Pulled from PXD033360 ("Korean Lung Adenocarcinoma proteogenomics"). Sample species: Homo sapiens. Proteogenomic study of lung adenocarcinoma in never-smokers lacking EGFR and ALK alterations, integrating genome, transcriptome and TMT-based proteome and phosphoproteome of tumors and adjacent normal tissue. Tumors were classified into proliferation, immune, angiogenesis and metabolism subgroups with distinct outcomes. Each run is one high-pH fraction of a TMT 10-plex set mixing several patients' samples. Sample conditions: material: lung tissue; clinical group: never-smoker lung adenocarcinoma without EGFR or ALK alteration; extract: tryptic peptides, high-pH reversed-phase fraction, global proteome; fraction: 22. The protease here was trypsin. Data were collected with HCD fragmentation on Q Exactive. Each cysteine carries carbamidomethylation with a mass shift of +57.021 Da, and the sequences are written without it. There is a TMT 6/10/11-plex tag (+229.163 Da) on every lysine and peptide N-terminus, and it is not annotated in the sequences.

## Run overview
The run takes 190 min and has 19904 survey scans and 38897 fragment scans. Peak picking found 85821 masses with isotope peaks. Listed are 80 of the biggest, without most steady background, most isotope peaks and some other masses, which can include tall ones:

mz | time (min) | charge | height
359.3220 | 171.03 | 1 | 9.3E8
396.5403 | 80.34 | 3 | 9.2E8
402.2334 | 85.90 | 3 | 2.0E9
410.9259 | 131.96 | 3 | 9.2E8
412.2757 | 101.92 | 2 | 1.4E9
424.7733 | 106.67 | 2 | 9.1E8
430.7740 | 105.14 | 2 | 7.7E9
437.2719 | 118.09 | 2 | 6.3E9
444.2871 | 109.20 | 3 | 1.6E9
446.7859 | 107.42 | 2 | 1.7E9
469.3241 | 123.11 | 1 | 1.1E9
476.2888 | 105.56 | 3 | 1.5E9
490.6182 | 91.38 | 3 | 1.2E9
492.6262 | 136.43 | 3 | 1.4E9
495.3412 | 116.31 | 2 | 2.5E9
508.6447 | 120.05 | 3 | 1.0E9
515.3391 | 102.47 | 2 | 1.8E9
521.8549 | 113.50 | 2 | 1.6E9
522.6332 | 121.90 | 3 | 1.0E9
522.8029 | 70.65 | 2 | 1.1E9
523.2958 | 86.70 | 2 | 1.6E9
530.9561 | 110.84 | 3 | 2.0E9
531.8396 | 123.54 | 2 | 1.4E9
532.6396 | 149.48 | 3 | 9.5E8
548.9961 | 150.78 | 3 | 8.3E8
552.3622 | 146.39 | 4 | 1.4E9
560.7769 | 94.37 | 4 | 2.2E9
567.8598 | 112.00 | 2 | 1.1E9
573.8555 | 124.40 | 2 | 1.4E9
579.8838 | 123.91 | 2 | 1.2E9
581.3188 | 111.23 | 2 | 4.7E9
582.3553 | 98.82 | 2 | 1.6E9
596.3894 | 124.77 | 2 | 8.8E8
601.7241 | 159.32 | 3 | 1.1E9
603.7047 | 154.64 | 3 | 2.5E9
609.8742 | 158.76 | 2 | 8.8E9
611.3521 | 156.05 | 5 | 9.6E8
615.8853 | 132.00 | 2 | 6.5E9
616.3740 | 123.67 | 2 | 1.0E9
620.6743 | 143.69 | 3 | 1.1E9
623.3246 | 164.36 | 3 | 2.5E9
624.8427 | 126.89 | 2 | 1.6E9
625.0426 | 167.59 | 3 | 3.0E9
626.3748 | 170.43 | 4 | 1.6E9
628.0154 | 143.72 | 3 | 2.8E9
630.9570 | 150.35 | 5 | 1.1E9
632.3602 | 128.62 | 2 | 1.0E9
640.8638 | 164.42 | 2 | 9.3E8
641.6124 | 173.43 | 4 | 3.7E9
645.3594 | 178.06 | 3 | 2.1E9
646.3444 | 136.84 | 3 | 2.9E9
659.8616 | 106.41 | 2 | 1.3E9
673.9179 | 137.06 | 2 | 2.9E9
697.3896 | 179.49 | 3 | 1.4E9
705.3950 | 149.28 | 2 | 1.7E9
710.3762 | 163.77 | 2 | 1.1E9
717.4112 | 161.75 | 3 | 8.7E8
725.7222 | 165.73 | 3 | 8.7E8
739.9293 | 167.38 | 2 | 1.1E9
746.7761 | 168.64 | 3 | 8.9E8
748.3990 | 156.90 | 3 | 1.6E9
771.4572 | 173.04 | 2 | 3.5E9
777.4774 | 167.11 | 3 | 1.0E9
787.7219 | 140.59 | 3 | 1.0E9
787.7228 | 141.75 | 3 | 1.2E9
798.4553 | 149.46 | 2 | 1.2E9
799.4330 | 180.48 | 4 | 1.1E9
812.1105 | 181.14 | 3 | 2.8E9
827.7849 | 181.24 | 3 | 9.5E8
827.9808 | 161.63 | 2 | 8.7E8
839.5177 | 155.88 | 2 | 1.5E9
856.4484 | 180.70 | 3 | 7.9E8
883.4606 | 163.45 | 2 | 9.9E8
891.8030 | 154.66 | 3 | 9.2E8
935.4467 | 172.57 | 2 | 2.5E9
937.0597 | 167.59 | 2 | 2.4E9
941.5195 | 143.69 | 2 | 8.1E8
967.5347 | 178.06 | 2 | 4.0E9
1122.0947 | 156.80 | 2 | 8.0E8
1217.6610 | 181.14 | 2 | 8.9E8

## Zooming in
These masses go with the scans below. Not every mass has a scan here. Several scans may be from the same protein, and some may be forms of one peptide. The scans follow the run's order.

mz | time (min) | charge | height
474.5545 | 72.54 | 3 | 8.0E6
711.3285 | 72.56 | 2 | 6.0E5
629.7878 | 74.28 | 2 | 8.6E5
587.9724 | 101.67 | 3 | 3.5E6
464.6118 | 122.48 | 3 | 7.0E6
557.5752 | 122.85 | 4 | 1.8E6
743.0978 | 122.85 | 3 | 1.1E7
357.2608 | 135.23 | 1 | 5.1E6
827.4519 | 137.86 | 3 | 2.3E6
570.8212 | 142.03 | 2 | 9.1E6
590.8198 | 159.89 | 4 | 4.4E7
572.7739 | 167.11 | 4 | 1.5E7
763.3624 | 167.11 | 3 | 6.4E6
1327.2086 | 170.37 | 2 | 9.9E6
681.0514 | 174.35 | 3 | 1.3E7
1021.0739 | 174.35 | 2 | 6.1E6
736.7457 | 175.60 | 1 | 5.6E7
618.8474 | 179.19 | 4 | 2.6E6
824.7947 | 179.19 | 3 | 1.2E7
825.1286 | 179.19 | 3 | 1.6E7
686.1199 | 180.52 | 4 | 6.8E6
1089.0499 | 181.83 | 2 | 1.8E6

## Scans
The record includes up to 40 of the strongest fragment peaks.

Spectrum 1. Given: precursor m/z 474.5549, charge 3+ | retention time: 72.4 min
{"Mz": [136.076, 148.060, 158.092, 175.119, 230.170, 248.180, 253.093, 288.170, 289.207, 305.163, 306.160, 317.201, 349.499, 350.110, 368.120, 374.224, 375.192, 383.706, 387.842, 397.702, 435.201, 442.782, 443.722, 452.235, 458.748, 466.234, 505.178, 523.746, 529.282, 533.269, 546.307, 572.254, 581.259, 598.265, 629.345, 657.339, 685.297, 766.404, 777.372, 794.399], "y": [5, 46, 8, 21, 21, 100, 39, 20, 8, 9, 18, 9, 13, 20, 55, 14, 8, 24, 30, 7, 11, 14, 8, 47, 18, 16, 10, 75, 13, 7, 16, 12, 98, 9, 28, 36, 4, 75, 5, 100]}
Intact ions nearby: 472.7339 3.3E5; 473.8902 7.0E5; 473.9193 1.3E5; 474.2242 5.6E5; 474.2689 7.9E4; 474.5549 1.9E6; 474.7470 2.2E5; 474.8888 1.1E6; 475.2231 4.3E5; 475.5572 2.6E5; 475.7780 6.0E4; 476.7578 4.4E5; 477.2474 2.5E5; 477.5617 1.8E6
Possible peptides:
#1 SGTM[Oxidation]NSYEMR at M+1 (confidence 0.85)
Source protein: Calpain-2 catalytic subunit (CAPN2, P17655)
Fragment assignments: {"Y immonium": 136.076, "y1-17": 158.092, "y1": 175.119, "tag ion": 230.170, "a1": 289.207, "y2": 306.160, "b1": 317.201, "b2": 374.224, "y3": 435.201, "y4": 598.265, "y5": 685.297}

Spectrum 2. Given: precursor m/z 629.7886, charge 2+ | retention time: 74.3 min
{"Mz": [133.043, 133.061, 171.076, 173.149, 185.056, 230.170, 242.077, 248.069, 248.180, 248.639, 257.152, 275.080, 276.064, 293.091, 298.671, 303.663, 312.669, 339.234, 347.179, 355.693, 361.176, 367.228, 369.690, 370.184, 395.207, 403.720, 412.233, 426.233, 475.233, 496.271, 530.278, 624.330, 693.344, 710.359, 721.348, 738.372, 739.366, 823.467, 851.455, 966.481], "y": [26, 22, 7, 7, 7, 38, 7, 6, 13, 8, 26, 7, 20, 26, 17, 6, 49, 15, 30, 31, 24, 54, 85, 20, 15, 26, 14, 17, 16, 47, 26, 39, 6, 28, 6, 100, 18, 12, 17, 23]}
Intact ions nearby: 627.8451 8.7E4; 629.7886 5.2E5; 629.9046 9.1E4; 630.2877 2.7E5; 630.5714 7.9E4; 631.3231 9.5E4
Possible peptides:
#1 HEQNIDCGG (confidence 0.99)
Source protein: Calreticulin (CALR, P27797)
Fragment assignments: {"C(cam) immonium": 133.043, "y2": 133.061, "tag ion": 230.170, "internal DC-28": 248.069, "y3-18": 275.080, "internal DC": 276.064, "y3": 293.091, "a1": 339.234, "b4-17^2": 361.176, "b1": 367.228, "b4^2": 369.690, "b5^2": 426.233, "b6-17^2": 475.233, "b2": 496.271, "b3": 624.330, "b4-17": 721.348, "b4": 738.372, "a5": 823.467, "b5": 851.455, "b6": 966.481}

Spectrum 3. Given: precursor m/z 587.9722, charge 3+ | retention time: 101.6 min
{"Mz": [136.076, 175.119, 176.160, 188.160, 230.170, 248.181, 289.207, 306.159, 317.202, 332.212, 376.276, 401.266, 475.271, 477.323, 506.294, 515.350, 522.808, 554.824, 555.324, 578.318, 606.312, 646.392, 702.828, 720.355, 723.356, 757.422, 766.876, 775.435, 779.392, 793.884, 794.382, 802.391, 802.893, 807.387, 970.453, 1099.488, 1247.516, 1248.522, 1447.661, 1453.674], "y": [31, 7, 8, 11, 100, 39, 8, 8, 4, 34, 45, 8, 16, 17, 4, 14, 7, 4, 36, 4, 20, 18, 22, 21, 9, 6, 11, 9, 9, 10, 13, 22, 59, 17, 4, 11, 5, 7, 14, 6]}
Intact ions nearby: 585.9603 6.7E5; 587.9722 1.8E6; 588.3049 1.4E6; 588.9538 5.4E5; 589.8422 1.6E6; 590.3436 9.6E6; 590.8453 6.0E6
Possible peptides:
#1 SGTMNSYEMRK (confidence 0.99)
Source protein: Calpain-2 catalytic subunit (CAPN2, P17655)
Fragment assignments: {"Y immonium": 136.076, "tag ion": 230.170, "a1": 289.207, "b1": 317.202, "y3^2": 332.212, "y1": 376.276, "b3": 475.271, "y2-17": 515.350, "a4": 578.318, "b4": 606.312, "y3-17": 646.392, "b5": 720.355, "y10^2": 723.356, "y4-17": 775.435, "a6": 779.392, "b6": 807.387, "b7": 970.453, "b8": 1099.488}

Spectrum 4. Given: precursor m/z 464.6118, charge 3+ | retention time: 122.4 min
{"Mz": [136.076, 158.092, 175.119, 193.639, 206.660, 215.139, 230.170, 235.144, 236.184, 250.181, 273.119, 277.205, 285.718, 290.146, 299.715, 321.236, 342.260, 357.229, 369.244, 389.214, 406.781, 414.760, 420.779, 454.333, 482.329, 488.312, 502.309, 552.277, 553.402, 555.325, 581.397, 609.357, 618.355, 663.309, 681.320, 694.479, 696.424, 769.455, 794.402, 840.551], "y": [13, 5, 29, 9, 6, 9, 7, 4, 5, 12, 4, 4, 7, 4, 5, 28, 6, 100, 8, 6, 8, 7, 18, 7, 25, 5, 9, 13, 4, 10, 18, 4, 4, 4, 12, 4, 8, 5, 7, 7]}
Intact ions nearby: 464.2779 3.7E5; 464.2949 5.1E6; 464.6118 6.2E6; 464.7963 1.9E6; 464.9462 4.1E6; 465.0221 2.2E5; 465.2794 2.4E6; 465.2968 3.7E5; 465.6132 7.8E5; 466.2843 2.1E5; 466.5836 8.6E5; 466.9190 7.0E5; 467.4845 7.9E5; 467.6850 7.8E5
Possible peptides:
#1 RIVIEYVDR (confidence 0.99)
Source protein: Complement factor I (CFI, P05156)
Fragment assignments: {"Y immonium": 136.076, "y1-17": 158.092, "y1": 175.119, "b1^2": 193.639, "tag ion": 230.170, "b2^2": 250.181, "y2-17": 273.119, "y2": 290.146, "b3^2": 299.715, "y3": 389.214, "b5^2": 420.779, "b2-17": 482.329, "b6^2": 502.309, "y4": 552.277, "b3-17": 581.397, "b8^2": 609.357, "y5-18": 663.309, "y5": 681.320, "b4-17": 694.479, "y6": 794.402, "b5": 840.551}

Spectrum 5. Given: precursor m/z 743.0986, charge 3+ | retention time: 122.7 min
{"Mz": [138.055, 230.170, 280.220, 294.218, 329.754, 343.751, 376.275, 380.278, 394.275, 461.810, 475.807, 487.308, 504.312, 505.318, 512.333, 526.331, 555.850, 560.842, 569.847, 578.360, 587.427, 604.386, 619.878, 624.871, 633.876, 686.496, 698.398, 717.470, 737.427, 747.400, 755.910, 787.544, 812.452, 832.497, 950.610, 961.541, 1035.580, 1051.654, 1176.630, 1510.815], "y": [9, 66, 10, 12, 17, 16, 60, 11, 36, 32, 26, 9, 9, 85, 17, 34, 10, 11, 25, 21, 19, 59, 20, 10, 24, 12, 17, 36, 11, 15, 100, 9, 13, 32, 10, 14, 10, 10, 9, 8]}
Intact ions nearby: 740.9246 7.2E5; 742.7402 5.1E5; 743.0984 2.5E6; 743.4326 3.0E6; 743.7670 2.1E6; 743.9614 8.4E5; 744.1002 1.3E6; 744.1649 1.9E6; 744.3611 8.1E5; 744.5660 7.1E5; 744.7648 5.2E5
Possible peptides:
#1 KVTYTSQEDLVEK (confidence 0.99)
Source protein: Complement factor I (CFI, P05156)
Fragment assignments: {"tag ion": 230.170, "b1^2": 294.218, "b2^2": 343.751, "y1": 376.275, "b3^2": 394.275, "b4^2": 475.807, "y2-18": 487.308, "y2": 505.318, "b5^2": 526.331, "b6-18^2": 560.842, "b6^2": 569.847, "b1": 587.427, "y3": 604.386, "b7-18^2": 624.871, "b7^2": 633.876, "b2": 686.496, "b8^2": 698.398, "y4": 717.470, "precursor-17^3": 737.427, "b9-17^2": 747.400, "b9^2": 755.910, "b3": 787.544, "b10^2": 812.452, "y5": 832.497, "b4": 950.610, "y6": 961.541, "b5": 1051.654, "y8": 1176.630, "b9": 1510.815}

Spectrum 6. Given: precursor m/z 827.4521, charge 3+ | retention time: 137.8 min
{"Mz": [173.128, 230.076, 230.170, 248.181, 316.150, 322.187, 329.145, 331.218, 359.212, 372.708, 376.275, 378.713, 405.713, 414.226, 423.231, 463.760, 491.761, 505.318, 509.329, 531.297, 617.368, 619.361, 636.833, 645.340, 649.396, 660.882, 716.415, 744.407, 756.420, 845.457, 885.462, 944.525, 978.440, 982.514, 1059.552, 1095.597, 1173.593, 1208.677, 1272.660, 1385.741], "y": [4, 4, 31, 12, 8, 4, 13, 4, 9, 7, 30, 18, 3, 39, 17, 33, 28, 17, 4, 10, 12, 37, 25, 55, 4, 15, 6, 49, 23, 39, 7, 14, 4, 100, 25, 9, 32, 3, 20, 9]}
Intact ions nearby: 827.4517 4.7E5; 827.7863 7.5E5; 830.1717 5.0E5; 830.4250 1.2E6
Possible peptides:
#1 ETANVTVDNVLIPEHNEK (confidence 0.99)
Source protein: Interleukin-1 receptor-associated kinase 3 (IRAK3, Q9Y616)
Fragment assignments: {"internal DN": 230.076, "tag ion": 230.170, "internal TVD": 316.150, "internal VDN": 329.145, "a1": 331.218, "b1": 359.212, "y1": 376.275, "y4^2": 378.713, "y6^2": 491.761, "y2": 505.318, "b3": 531.297, "y3": 619.361, "b4": 645.340, "a5": 716.415, "b5": 744.407, "y4": 756.420, "b6": 845.457, "y5": 885.462, "b7": 944.525, "y6": 982.514, "b8": 1059.552, "y7": 1095.597, "b9": 1173.593, "y8": 1208.677, "b10": 1272.660, "b11": 1385.741}

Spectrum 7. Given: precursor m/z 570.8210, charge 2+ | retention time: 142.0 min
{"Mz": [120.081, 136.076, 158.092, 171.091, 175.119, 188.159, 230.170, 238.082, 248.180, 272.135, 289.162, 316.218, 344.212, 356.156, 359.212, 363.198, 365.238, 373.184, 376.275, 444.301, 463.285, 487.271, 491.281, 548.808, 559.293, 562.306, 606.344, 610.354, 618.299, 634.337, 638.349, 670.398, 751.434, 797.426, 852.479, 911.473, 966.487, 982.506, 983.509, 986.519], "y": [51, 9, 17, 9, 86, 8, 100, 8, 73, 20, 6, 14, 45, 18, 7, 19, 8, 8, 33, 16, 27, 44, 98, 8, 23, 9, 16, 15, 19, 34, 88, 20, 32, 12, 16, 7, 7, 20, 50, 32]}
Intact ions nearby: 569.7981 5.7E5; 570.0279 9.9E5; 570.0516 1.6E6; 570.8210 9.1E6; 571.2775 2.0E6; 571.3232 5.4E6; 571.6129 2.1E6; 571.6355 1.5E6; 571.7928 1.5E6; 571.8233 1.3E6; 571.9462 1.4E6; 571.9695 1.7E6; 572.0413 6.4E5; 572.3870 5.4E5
Possible peptides:
#1 NFFLTNR (confidence 0.99)
Source protein: Calpain-2 catalytic subunit (CAPN2, P17655)
Fragment assignments: {"F immonium": 120.081, "y1-17": 158.092, "y1": 175.119, "tag ion": 230.170, "y2-17": 272.135, "y2": 289.162, "a1": 316.218, "b1": 344.212, "y3-17": 373.184, "a2": 463.285, "b2": 491.281, "precursor-17^2": 562.306, "a3": 610.354, "b3": 638.349, "b4": 751.434, "y6": 797.426, "b5": 852.479}

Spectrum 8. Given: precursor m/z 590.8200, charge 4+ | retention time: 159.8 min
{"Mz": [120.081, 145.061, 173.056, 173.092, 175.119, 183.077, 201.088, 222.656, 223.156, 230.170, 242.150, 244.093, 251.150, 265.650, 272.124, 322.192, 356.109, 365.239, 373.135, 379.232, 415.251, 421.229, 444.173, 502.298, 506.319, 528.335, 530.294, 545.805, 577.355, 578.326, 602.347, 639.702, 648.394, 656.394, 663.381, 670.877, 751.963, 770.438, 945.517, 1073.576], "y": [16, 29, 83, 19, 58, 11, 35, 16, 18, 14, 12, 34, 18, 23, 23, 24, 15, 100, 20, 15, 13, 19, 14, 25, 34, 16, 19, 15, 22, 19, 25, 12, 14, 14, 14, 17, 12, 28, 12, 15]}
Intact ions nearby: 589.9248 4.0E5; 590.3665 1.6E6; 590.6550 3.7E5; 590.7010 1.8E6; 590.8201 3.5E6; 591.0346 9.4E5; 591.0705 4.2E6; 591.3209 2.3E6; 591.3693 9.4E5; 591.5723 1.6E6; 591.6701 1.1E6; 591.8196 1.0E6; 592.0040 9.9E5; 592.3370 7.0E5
Possible peptides: no peptide assigned

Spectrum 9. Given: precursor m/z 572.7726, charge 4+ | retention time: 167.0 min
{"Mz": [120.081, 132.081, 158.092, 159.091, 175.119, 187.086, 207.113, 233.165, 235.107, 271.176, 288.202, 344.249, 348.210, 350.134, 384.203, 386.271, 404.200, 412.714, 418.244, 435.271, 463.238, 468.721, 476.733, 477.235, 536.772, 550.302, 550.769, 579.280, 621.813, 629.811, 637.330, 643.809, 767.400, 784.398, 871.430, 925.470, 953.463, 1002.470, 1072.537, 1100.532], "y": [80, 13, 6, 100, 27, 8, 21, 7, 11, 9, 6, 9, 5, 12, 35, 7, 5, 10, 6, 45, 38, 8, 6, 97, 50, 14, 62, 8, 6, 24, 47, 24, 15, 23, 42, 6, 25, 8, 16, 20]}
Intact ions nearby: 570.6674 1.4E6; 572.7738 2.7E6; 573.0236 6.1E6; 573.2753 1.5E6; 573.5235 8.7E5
Possible peptides:
#1 RHEDGEFWMSFSDFLR (confidence 0.99)
Source protein: Calpain-2 catalytic subunit (CAPN2, P17655)
Fragment assignments: {"F immonium": 120.081, "y1-17": 158.092, "W immonium": 159.091, "y1": 175.119, "internal SF-28": 207.113, "internal SF": 235.107, "y2-17": 271.176, "y2": 288.202, "internal FSD": 350.134, "b4^2": 384.203, "b1": 386.271, "b5-17^2": 404.200, "b5^2": 412.714, "y3-17": 418.244, "y3": 435.271, "b6-17^2": 468.721, "b6^2": 477.235, "y4": 550.302, "b7^2": 550.769, "y5": 637.330, "b8^2": 643.809, "b4": 767.400, "y6": 784.398, "y7": 871.430, "a6": 925.470, "b6": 953.463, "y8": 1002.470, "a7": 1072.537, "b7": 1100.532}

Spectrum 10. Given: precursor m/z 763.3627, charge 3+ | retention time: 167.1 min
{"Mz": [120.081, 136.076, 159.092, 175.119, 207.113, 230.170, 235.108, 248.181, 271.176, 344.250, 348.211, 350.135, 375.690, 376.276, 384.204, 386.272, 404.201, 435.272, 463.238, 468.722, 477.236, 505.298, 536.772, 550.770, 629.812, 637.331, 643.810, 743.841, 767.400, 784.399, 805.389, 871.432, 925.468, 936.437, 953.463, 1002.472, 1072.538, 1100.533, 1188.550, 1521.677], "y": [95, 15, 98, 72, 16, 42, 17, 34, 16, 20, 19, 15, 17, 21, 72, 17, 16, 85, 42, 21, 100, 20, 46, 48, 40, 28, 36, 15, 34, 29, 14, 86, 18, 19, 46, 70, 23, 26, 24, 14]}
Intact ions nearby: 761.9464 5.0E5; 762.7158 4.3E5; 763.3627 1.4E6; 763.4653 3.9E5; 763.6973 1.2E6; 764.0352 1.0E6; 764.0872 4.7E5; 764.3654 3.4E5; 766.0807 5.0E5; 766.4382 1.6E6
Same neutral mass as scan 9, at another charge and at about the same time. Shared peaks include that scan's b7^2, b8^2, y1, y3, y5, y6, y7 and y8.
Possible peptides:
#1 RHEDGEFWMSFSDFLR (confidence 0.99)
Source protein: Calpain-2 catalytic subunit (CAPN2, P17655)
Fragment assignments: {"F immonium": 120.081, "W immonium": 159.092, "y1": 175.119, "internal SF-28": 207.113, "tag ion": 230.170, "internal SF": 235.108, "y2-17": 271.176, "internal FSD": 350.135, "b4-17^2": 375.690, "b4^2": 384.204, "b1": 386.272, "b5-17^2": 404.201, "y3": 435.272, "b6-17^2": 468.722, "b6^2": 477.236, "b7^2": 550.770, "y5": 637.331, "b8^2": 643.810, "b10-18^2": 743.841, "b4": 767.400, "y6": 784.399, "y7": 871.432, "a6": 925.468, "b6-17": 936.437, "b6": 953.463, "y8": 1002.472, "a7": 1072.538, "b7": 1100.533, "y9": 1188.550, "y12": 1521.677}

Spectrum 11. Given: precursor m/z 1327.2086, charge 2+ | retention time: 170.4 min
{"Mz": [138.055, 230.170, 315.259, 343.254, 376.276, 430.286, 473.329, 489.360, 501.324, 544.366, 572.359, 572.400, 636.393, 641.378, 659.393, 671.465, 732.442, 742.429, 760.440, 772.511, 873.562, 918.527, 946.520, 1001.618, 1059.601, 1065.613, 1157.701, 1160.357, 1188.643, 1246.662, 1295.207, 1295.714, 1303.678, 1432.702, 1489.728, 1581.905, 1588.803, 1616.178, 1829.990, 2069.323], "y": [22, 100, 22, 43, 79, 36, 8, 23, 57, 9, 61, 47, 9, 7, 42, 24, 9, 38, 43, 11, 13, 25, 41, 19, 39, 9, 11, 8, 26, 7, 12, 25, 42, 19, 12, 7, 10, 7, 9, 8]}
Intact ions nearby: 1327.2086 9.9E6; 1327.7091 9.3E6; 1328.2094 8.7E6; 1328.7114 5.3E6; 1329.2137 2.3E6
Possible peptides:
#1 LSAASTWLEDEGVGATTVM[Oxidation]LK (confidence 0.99)
Source protein: Hypoxia up-regulated protein 1 (HYOU1, Q9Y4L1)
Fragment assignments: {"tag ion": 230.170, "a1": 315.259, "b1": 343.254, "y1": 376.276, "b2": 430.286, "a3": 473.329, "y2": 489.360, "b3": 501.324, "a4": 544.366, "b4": 572.359, "y3-64": 572.400, "y3": 636.393, "b5-18": 641.378, "b5": 659.393, "y4-64": 671.465, "a6": 732.442, "b6-18": 742.429, "b6": 760.440, "y5-64": 772.511, "y6-64": 873.562, "a7": 918.527, "b7": 946.520, "y8-64": 1001.618, "b8": 1059.601, "y8": 1065.613, "y10-64": 1157.701, "b9": 1188.643, "precursor-64^2": 1295.207, "precursor-64^2 isotope": 1295.714, "b10": 1303.678, "b11": 1432.702, "b12": 1489.728, "b13": 1588.803, "y15-64": 1829.990}

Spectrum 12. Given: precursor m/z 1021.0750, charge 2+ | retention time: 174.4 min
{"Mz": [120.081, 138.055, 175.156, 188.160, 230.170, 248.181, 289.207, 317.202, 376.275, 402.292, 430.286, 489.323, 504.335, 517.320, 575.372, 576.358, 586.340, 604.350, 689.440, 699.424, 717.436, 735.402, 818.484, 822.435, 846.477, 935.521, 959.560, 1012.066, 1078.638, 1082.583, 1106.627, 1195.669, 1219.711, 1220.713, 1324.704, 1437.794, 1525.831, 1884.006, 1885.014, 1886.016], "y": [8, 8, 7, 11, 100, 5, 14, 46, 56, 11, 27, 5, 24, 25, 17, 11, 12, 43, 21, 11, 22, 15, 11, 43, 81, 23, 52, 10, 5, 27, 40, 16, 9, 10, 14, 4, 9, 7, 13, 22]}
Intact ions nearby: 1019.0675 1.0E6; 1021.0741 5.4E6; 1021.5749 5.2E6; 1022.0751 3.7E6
Possible peptides:
#1 SLSSLELFLSCAQK (confidence 0.99)
Source protein: Coiled-coil domain-containing protein 91 (CCDC91, Q7Z6B0)
Fragment assignments: {"F immonium": 120.081, "tag ion": 230.170, "a1": 289.207, "b1": 317.202, "y1": 376.275, "a2": 402.292, "b2": 430.286, "a3": 489.323, "y2": 504.335, "b3": 517.320, "y3": 575.372, "a4": 576.358, "b4-18": 586.340, "b4": 604.350, "a5": 689.440, "b5-18": 699.424, "b5": 717.436, "y4": 735.402, "a6": 818.484, "y5": 822.435, "b6": 846.477, "y6": 935.521, "b7": 959.560, "precursor-18^2": 1012.066, "a8": 1078.638, "y7": 1082.583, "b8": 1106.627, "y8": 1195.669, "b9": 1219.711, "b9 isotope": 1220.713, "y9": 1324.704, "y10": 1437.794}

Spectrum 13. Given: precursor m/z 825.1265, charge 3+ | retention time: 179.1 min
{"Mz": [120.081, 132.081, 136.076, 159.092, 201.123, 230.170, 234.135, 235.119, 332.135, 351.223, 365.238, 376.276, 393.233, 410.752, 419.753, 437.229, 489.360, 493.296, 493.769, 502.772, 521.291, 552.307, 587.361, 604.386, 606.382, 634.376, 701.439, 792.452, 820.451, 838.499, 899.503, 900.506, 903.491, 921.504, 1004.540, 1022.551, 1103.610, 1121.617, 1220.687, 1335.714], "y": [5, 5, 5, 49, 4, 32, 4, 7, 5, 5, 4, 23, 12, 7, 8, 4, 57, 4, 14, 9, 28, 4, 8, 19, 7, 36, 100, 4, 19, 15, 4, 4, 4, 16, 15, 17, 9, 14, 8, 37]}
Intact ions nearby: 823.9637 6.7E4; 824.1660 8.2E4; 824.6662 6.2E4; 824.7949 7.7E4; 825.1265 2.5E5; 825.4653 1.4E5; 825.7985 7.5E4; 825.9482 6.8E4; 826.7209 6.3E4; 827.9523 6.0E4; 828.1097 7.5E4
Possible peptides:
#1 YQIWTTVVDWIHPDLK at M+1 (confidence 0.99)
Source protein: Complement factor I (CFI, P05156)
Fragment assignments: {"Y immonium": 136.076, "W immonium": 159.092, "internal TV": 201.123, "tag ion": 230.170, "internal HP": 235.119, "y4^2": 351.223, "a1": 365.238, "y1": 376.276, "b1": 393.233, "y5^2": 419.753, "internal WIH": 437.229, "y2": 489.360, "a2": 493.296, "b2": 521.291, "y3-17": 587.361, "y3": 604.386, "a3": 606.382, "b3": 634.376, "y4": 701.439, "b4": 820.451, "y5": 838.499, "b5-18": 903.491, "b5": 921.504, "b6-18": 1004.540, "b6": 1022.551, "b7-18": 1103.610, "b7": 1121.617, "b8": 1220.687, "b9": 1335.714}

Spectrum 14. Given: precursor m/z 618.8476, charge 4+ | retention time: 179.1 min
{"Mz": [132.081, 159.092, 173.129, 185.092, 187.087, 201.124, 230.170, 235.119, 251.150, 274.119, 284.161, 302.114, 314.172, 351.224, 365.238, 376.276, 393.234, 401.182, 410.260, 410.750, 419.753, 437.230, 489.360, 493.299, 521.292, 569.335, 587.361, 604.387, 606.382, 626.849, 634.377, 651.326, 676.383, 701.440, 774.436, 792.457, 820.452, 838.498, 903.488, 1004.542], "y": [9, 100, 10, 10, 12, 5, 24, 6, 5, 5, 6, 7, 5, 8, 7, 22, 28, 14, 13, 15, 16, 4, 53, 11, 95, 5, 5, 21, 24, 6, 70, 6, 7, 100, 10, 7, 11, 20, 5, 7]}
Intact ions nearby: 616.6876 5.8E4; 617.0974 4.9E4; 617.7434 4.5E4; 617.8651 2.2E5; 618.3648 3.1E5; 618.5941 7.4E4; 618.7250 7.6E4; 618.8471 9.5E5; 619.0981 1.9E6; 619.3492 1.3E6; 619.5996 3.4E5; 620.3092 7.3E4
Possible peptides:
#1 YQIWTTVVDWIHPDLK (confidence 0.99)
Source protein: Complement factor I (CFI, P05156)
Fragment assignments: {"W immonium": 159.092, "internal TV-28": 173.129, "internal TV": 201.124, "tag ion": 230.170, "internal HP": 235.119, "internal IH": 251.150, "internal DW-28": 274.119, "internal DW": 302.114, "internal VVD": 314.172, "y4^2": 351.224, "a1": 365.238, "y1": 376.276, "b1": 393.234, "internal VDW": 401.182, "y5-18^2": 410.750, "y5^2": 419.753, "internal WIH": 437.230, "y2": 489.360, "a2": 493.299, "b2": 521.292, "y7^2": 569.335, "y3-17": 587.361, "y3": 604.387, "a3": 606.382, "y8^2": 626.849, "b3": 634.377, "y9^2": 676.383, "y4": 701.440, "a4": 792.457, "b4": 820.452, "y5": 838.498, "b5-18": 903.488, "b6-18": 1004.542}

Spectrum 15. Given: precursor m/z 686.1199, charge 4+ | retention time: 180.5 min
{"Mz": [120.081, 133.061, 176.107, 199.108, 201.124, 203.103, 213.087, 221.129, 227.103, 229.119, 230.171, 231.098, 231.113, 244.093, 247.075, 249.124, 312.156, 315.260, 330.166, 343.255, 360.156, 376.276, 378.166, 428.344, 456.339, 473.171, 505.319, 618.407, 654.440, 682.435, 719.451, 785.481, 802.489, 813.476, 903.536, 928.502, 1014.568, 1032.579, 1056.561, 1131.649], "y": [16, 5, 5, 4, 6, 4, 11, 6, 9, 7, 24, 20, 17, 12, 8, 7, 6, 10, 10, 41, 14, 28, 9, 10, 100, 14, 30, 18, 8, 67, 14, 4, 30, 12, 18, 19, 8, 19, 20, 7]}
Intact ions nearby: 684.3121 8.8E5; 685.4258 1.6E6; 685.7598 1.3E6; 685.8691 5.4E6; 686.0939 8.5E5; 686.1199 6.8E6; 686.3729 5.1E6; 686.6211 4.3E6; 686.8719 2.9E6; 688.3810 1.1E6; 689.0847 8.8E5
Possible peptides:
#1 LIPEMDQIFTEVEM[Oxidation]TTLEK (confidence 0.90)
Source protein: Hypoxia up-regulated protein 1 (HYOU1, Q9Y4L1)
Fragment assignments: {"F immonium": 120.081, "internal PE-28": 199.108, "internal EV-28": 201.124, "internal TT": 203.103, "internal TE-18": 213.087, "internal FT-28": 221.129, "internal PE": 227.103, "internal EV": 229.119, "tag ion": 230.171, "internal TE": 231.098, "internal FT-18": 231.113, "internal DQ": 244.093, "internal MD": 247.075, "internal FT": 249.124, "internal TEV-18": 312.156, "a1": 315.260, "internal TEV": 330.166, "b1": 343.255, "internal FTE-18": 360.156, "y1": 376.276, "internal FTE": 378.166, "a2": 428.344, "b2": 456.339, "internal PEMD": 473.171, "y2": 505.319, "y3": 618.407, "a4": 654.440, "b4": 682.435, "y4": 719.451, "a5": 785.481, "y5-18": 802.489, "b5": 813.476, "y6-64": 903.536, "b6": 928.502, "y7-64": 1032.579, "b7": 1056.561, "y8-64": 1131.649}

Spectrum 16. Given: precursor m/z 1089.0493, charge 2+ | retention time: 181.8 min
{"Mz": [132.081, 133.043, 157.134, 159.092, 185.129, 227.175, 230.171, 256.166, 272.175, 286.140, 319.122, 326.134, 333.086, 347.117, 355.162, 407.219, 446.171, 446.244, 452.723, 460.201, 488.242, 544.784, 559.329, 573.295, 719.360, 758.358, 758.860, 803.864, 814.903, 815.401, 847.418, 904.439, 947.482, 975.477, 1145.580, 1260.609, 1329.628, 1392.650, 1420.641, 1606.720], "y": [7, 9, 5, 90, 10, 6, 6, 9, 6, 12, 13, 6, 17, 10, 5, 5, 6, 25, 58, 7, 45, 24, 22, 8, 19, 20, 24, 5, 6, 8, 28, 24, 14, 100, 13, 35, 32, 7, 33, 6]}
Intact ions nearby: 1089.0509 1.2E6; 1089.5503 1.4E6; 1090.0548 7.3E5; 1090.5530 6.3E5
Possible peptides:
#1 TDICQGALGDCWLLAAIA (confidence 0.99)
Source protein: Calpain-2 catalytic subunit (CAPN2, P17655) (or a close relative)
Fragment assignments: {"C(cam) immonium": 133.043, "W immonium": 159.092, "y2-18": 185.129, "internal LL": 227.175, "tag ion": 230.171, "y3-18": 256.166, "internal LGD": 286.140, "internal CW-28": 319.122, "internal GDC": 333.086, "internal CW": 347.117, "internal LGDC": 446.171, "b2": 446.244, "internal CWL": 460.201, "b3": 559.329, "b4": 719.360, "b5": 847.418, "b6": 904.439, "a7": 947.482, "b7": 975.477, "b9": 1145.580, "b10": 1260.609, "a11": 1392.650, "b11": 1420.641, "b12": 1606.720}

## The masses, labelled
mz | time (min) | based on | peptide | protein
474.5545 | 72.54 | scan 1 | SGTM[Oxidation]NSYEMR at M+1 | CAPN2
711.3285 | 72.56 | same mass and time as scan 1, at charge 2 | SGTM[Oxidation]NSYEMR at M+1 | CAPN2
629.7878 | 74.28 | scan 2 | HEQNIDCGG | CALR
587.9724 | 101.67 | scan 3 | SGTMNSYEMRK | CAPN2
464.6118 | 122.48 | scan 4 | RIVIEYVDR | CFI
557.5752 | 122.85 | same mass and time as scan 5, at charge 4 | KVTYTSQEDLVEK | CFI
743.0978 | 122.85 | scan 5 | KVTYTSQEDLVEK | CFI
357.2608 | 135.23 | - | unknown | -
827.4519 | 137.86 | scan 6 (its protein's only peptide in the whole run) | ETANVTVDNVLIPEHNEK | IRAK3 (rests on one peptide)
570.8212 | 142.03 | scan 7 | NFFLTNR | CAPN2
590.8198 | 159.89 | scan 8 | unknown | -
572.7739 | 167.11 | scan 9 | RHEDGEFWMSFSDFLR | CAPN2
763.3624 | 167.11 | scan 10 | RHEDGEFWMSFSDFLR | CAPN2
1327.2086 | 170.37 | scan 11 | LSAASTWLEDEGVGATTVM[Oxidation]LK | HYOU1
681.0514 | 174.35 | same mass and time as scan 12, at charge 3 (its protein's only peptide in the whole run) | SLSSLELFLSCAQK | CCDC91 (rests on one peptide)
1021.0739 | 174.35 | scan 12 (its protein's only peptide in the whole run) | SLSSLELFLSCAQK | CCDC91 (rests on one peptide)
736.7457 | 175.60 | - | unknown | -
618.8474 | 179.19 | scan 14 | YQIWTTVVDWIHPDLK | CFI
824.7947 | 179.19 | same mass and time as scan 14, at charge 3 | YQIWTTVVDWIHPDLK | CFI
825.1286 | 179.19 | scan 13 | YQIWTTVVDWIHPDLK at M+1 | CFI
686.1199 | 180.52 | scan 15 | LIPEMDQIFTEVEM[Oxidation]TTLEK | HYOU1
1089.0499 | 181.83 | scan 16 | TDICQGALGDCWLLAAIA | CAPN2 (or a close relative)

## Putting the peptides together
- Scans 1, 3, 7, 9, 10 and 16: 5 peptides of Calpain-2 catalytic subunit (CAPN2, P17655). These scans cover residues 95-112, 318-333, 451-457 and 619-629 of its 700 residues. 1 of the peptides could also come from a close relative.
- Scans 4, 5, 13 and 14: 3 peptides of Complement factor I (CFI, P05156). These scans cover residues 19-31 and 390-414 of its 583 residues.
- Scans 11 and 15: 2 peptides of Hypoxia up-regulated protein 1 (HYOU1, Q9Y4L1). These scans cover residues 775-795 and 841-859 of its 999 residues.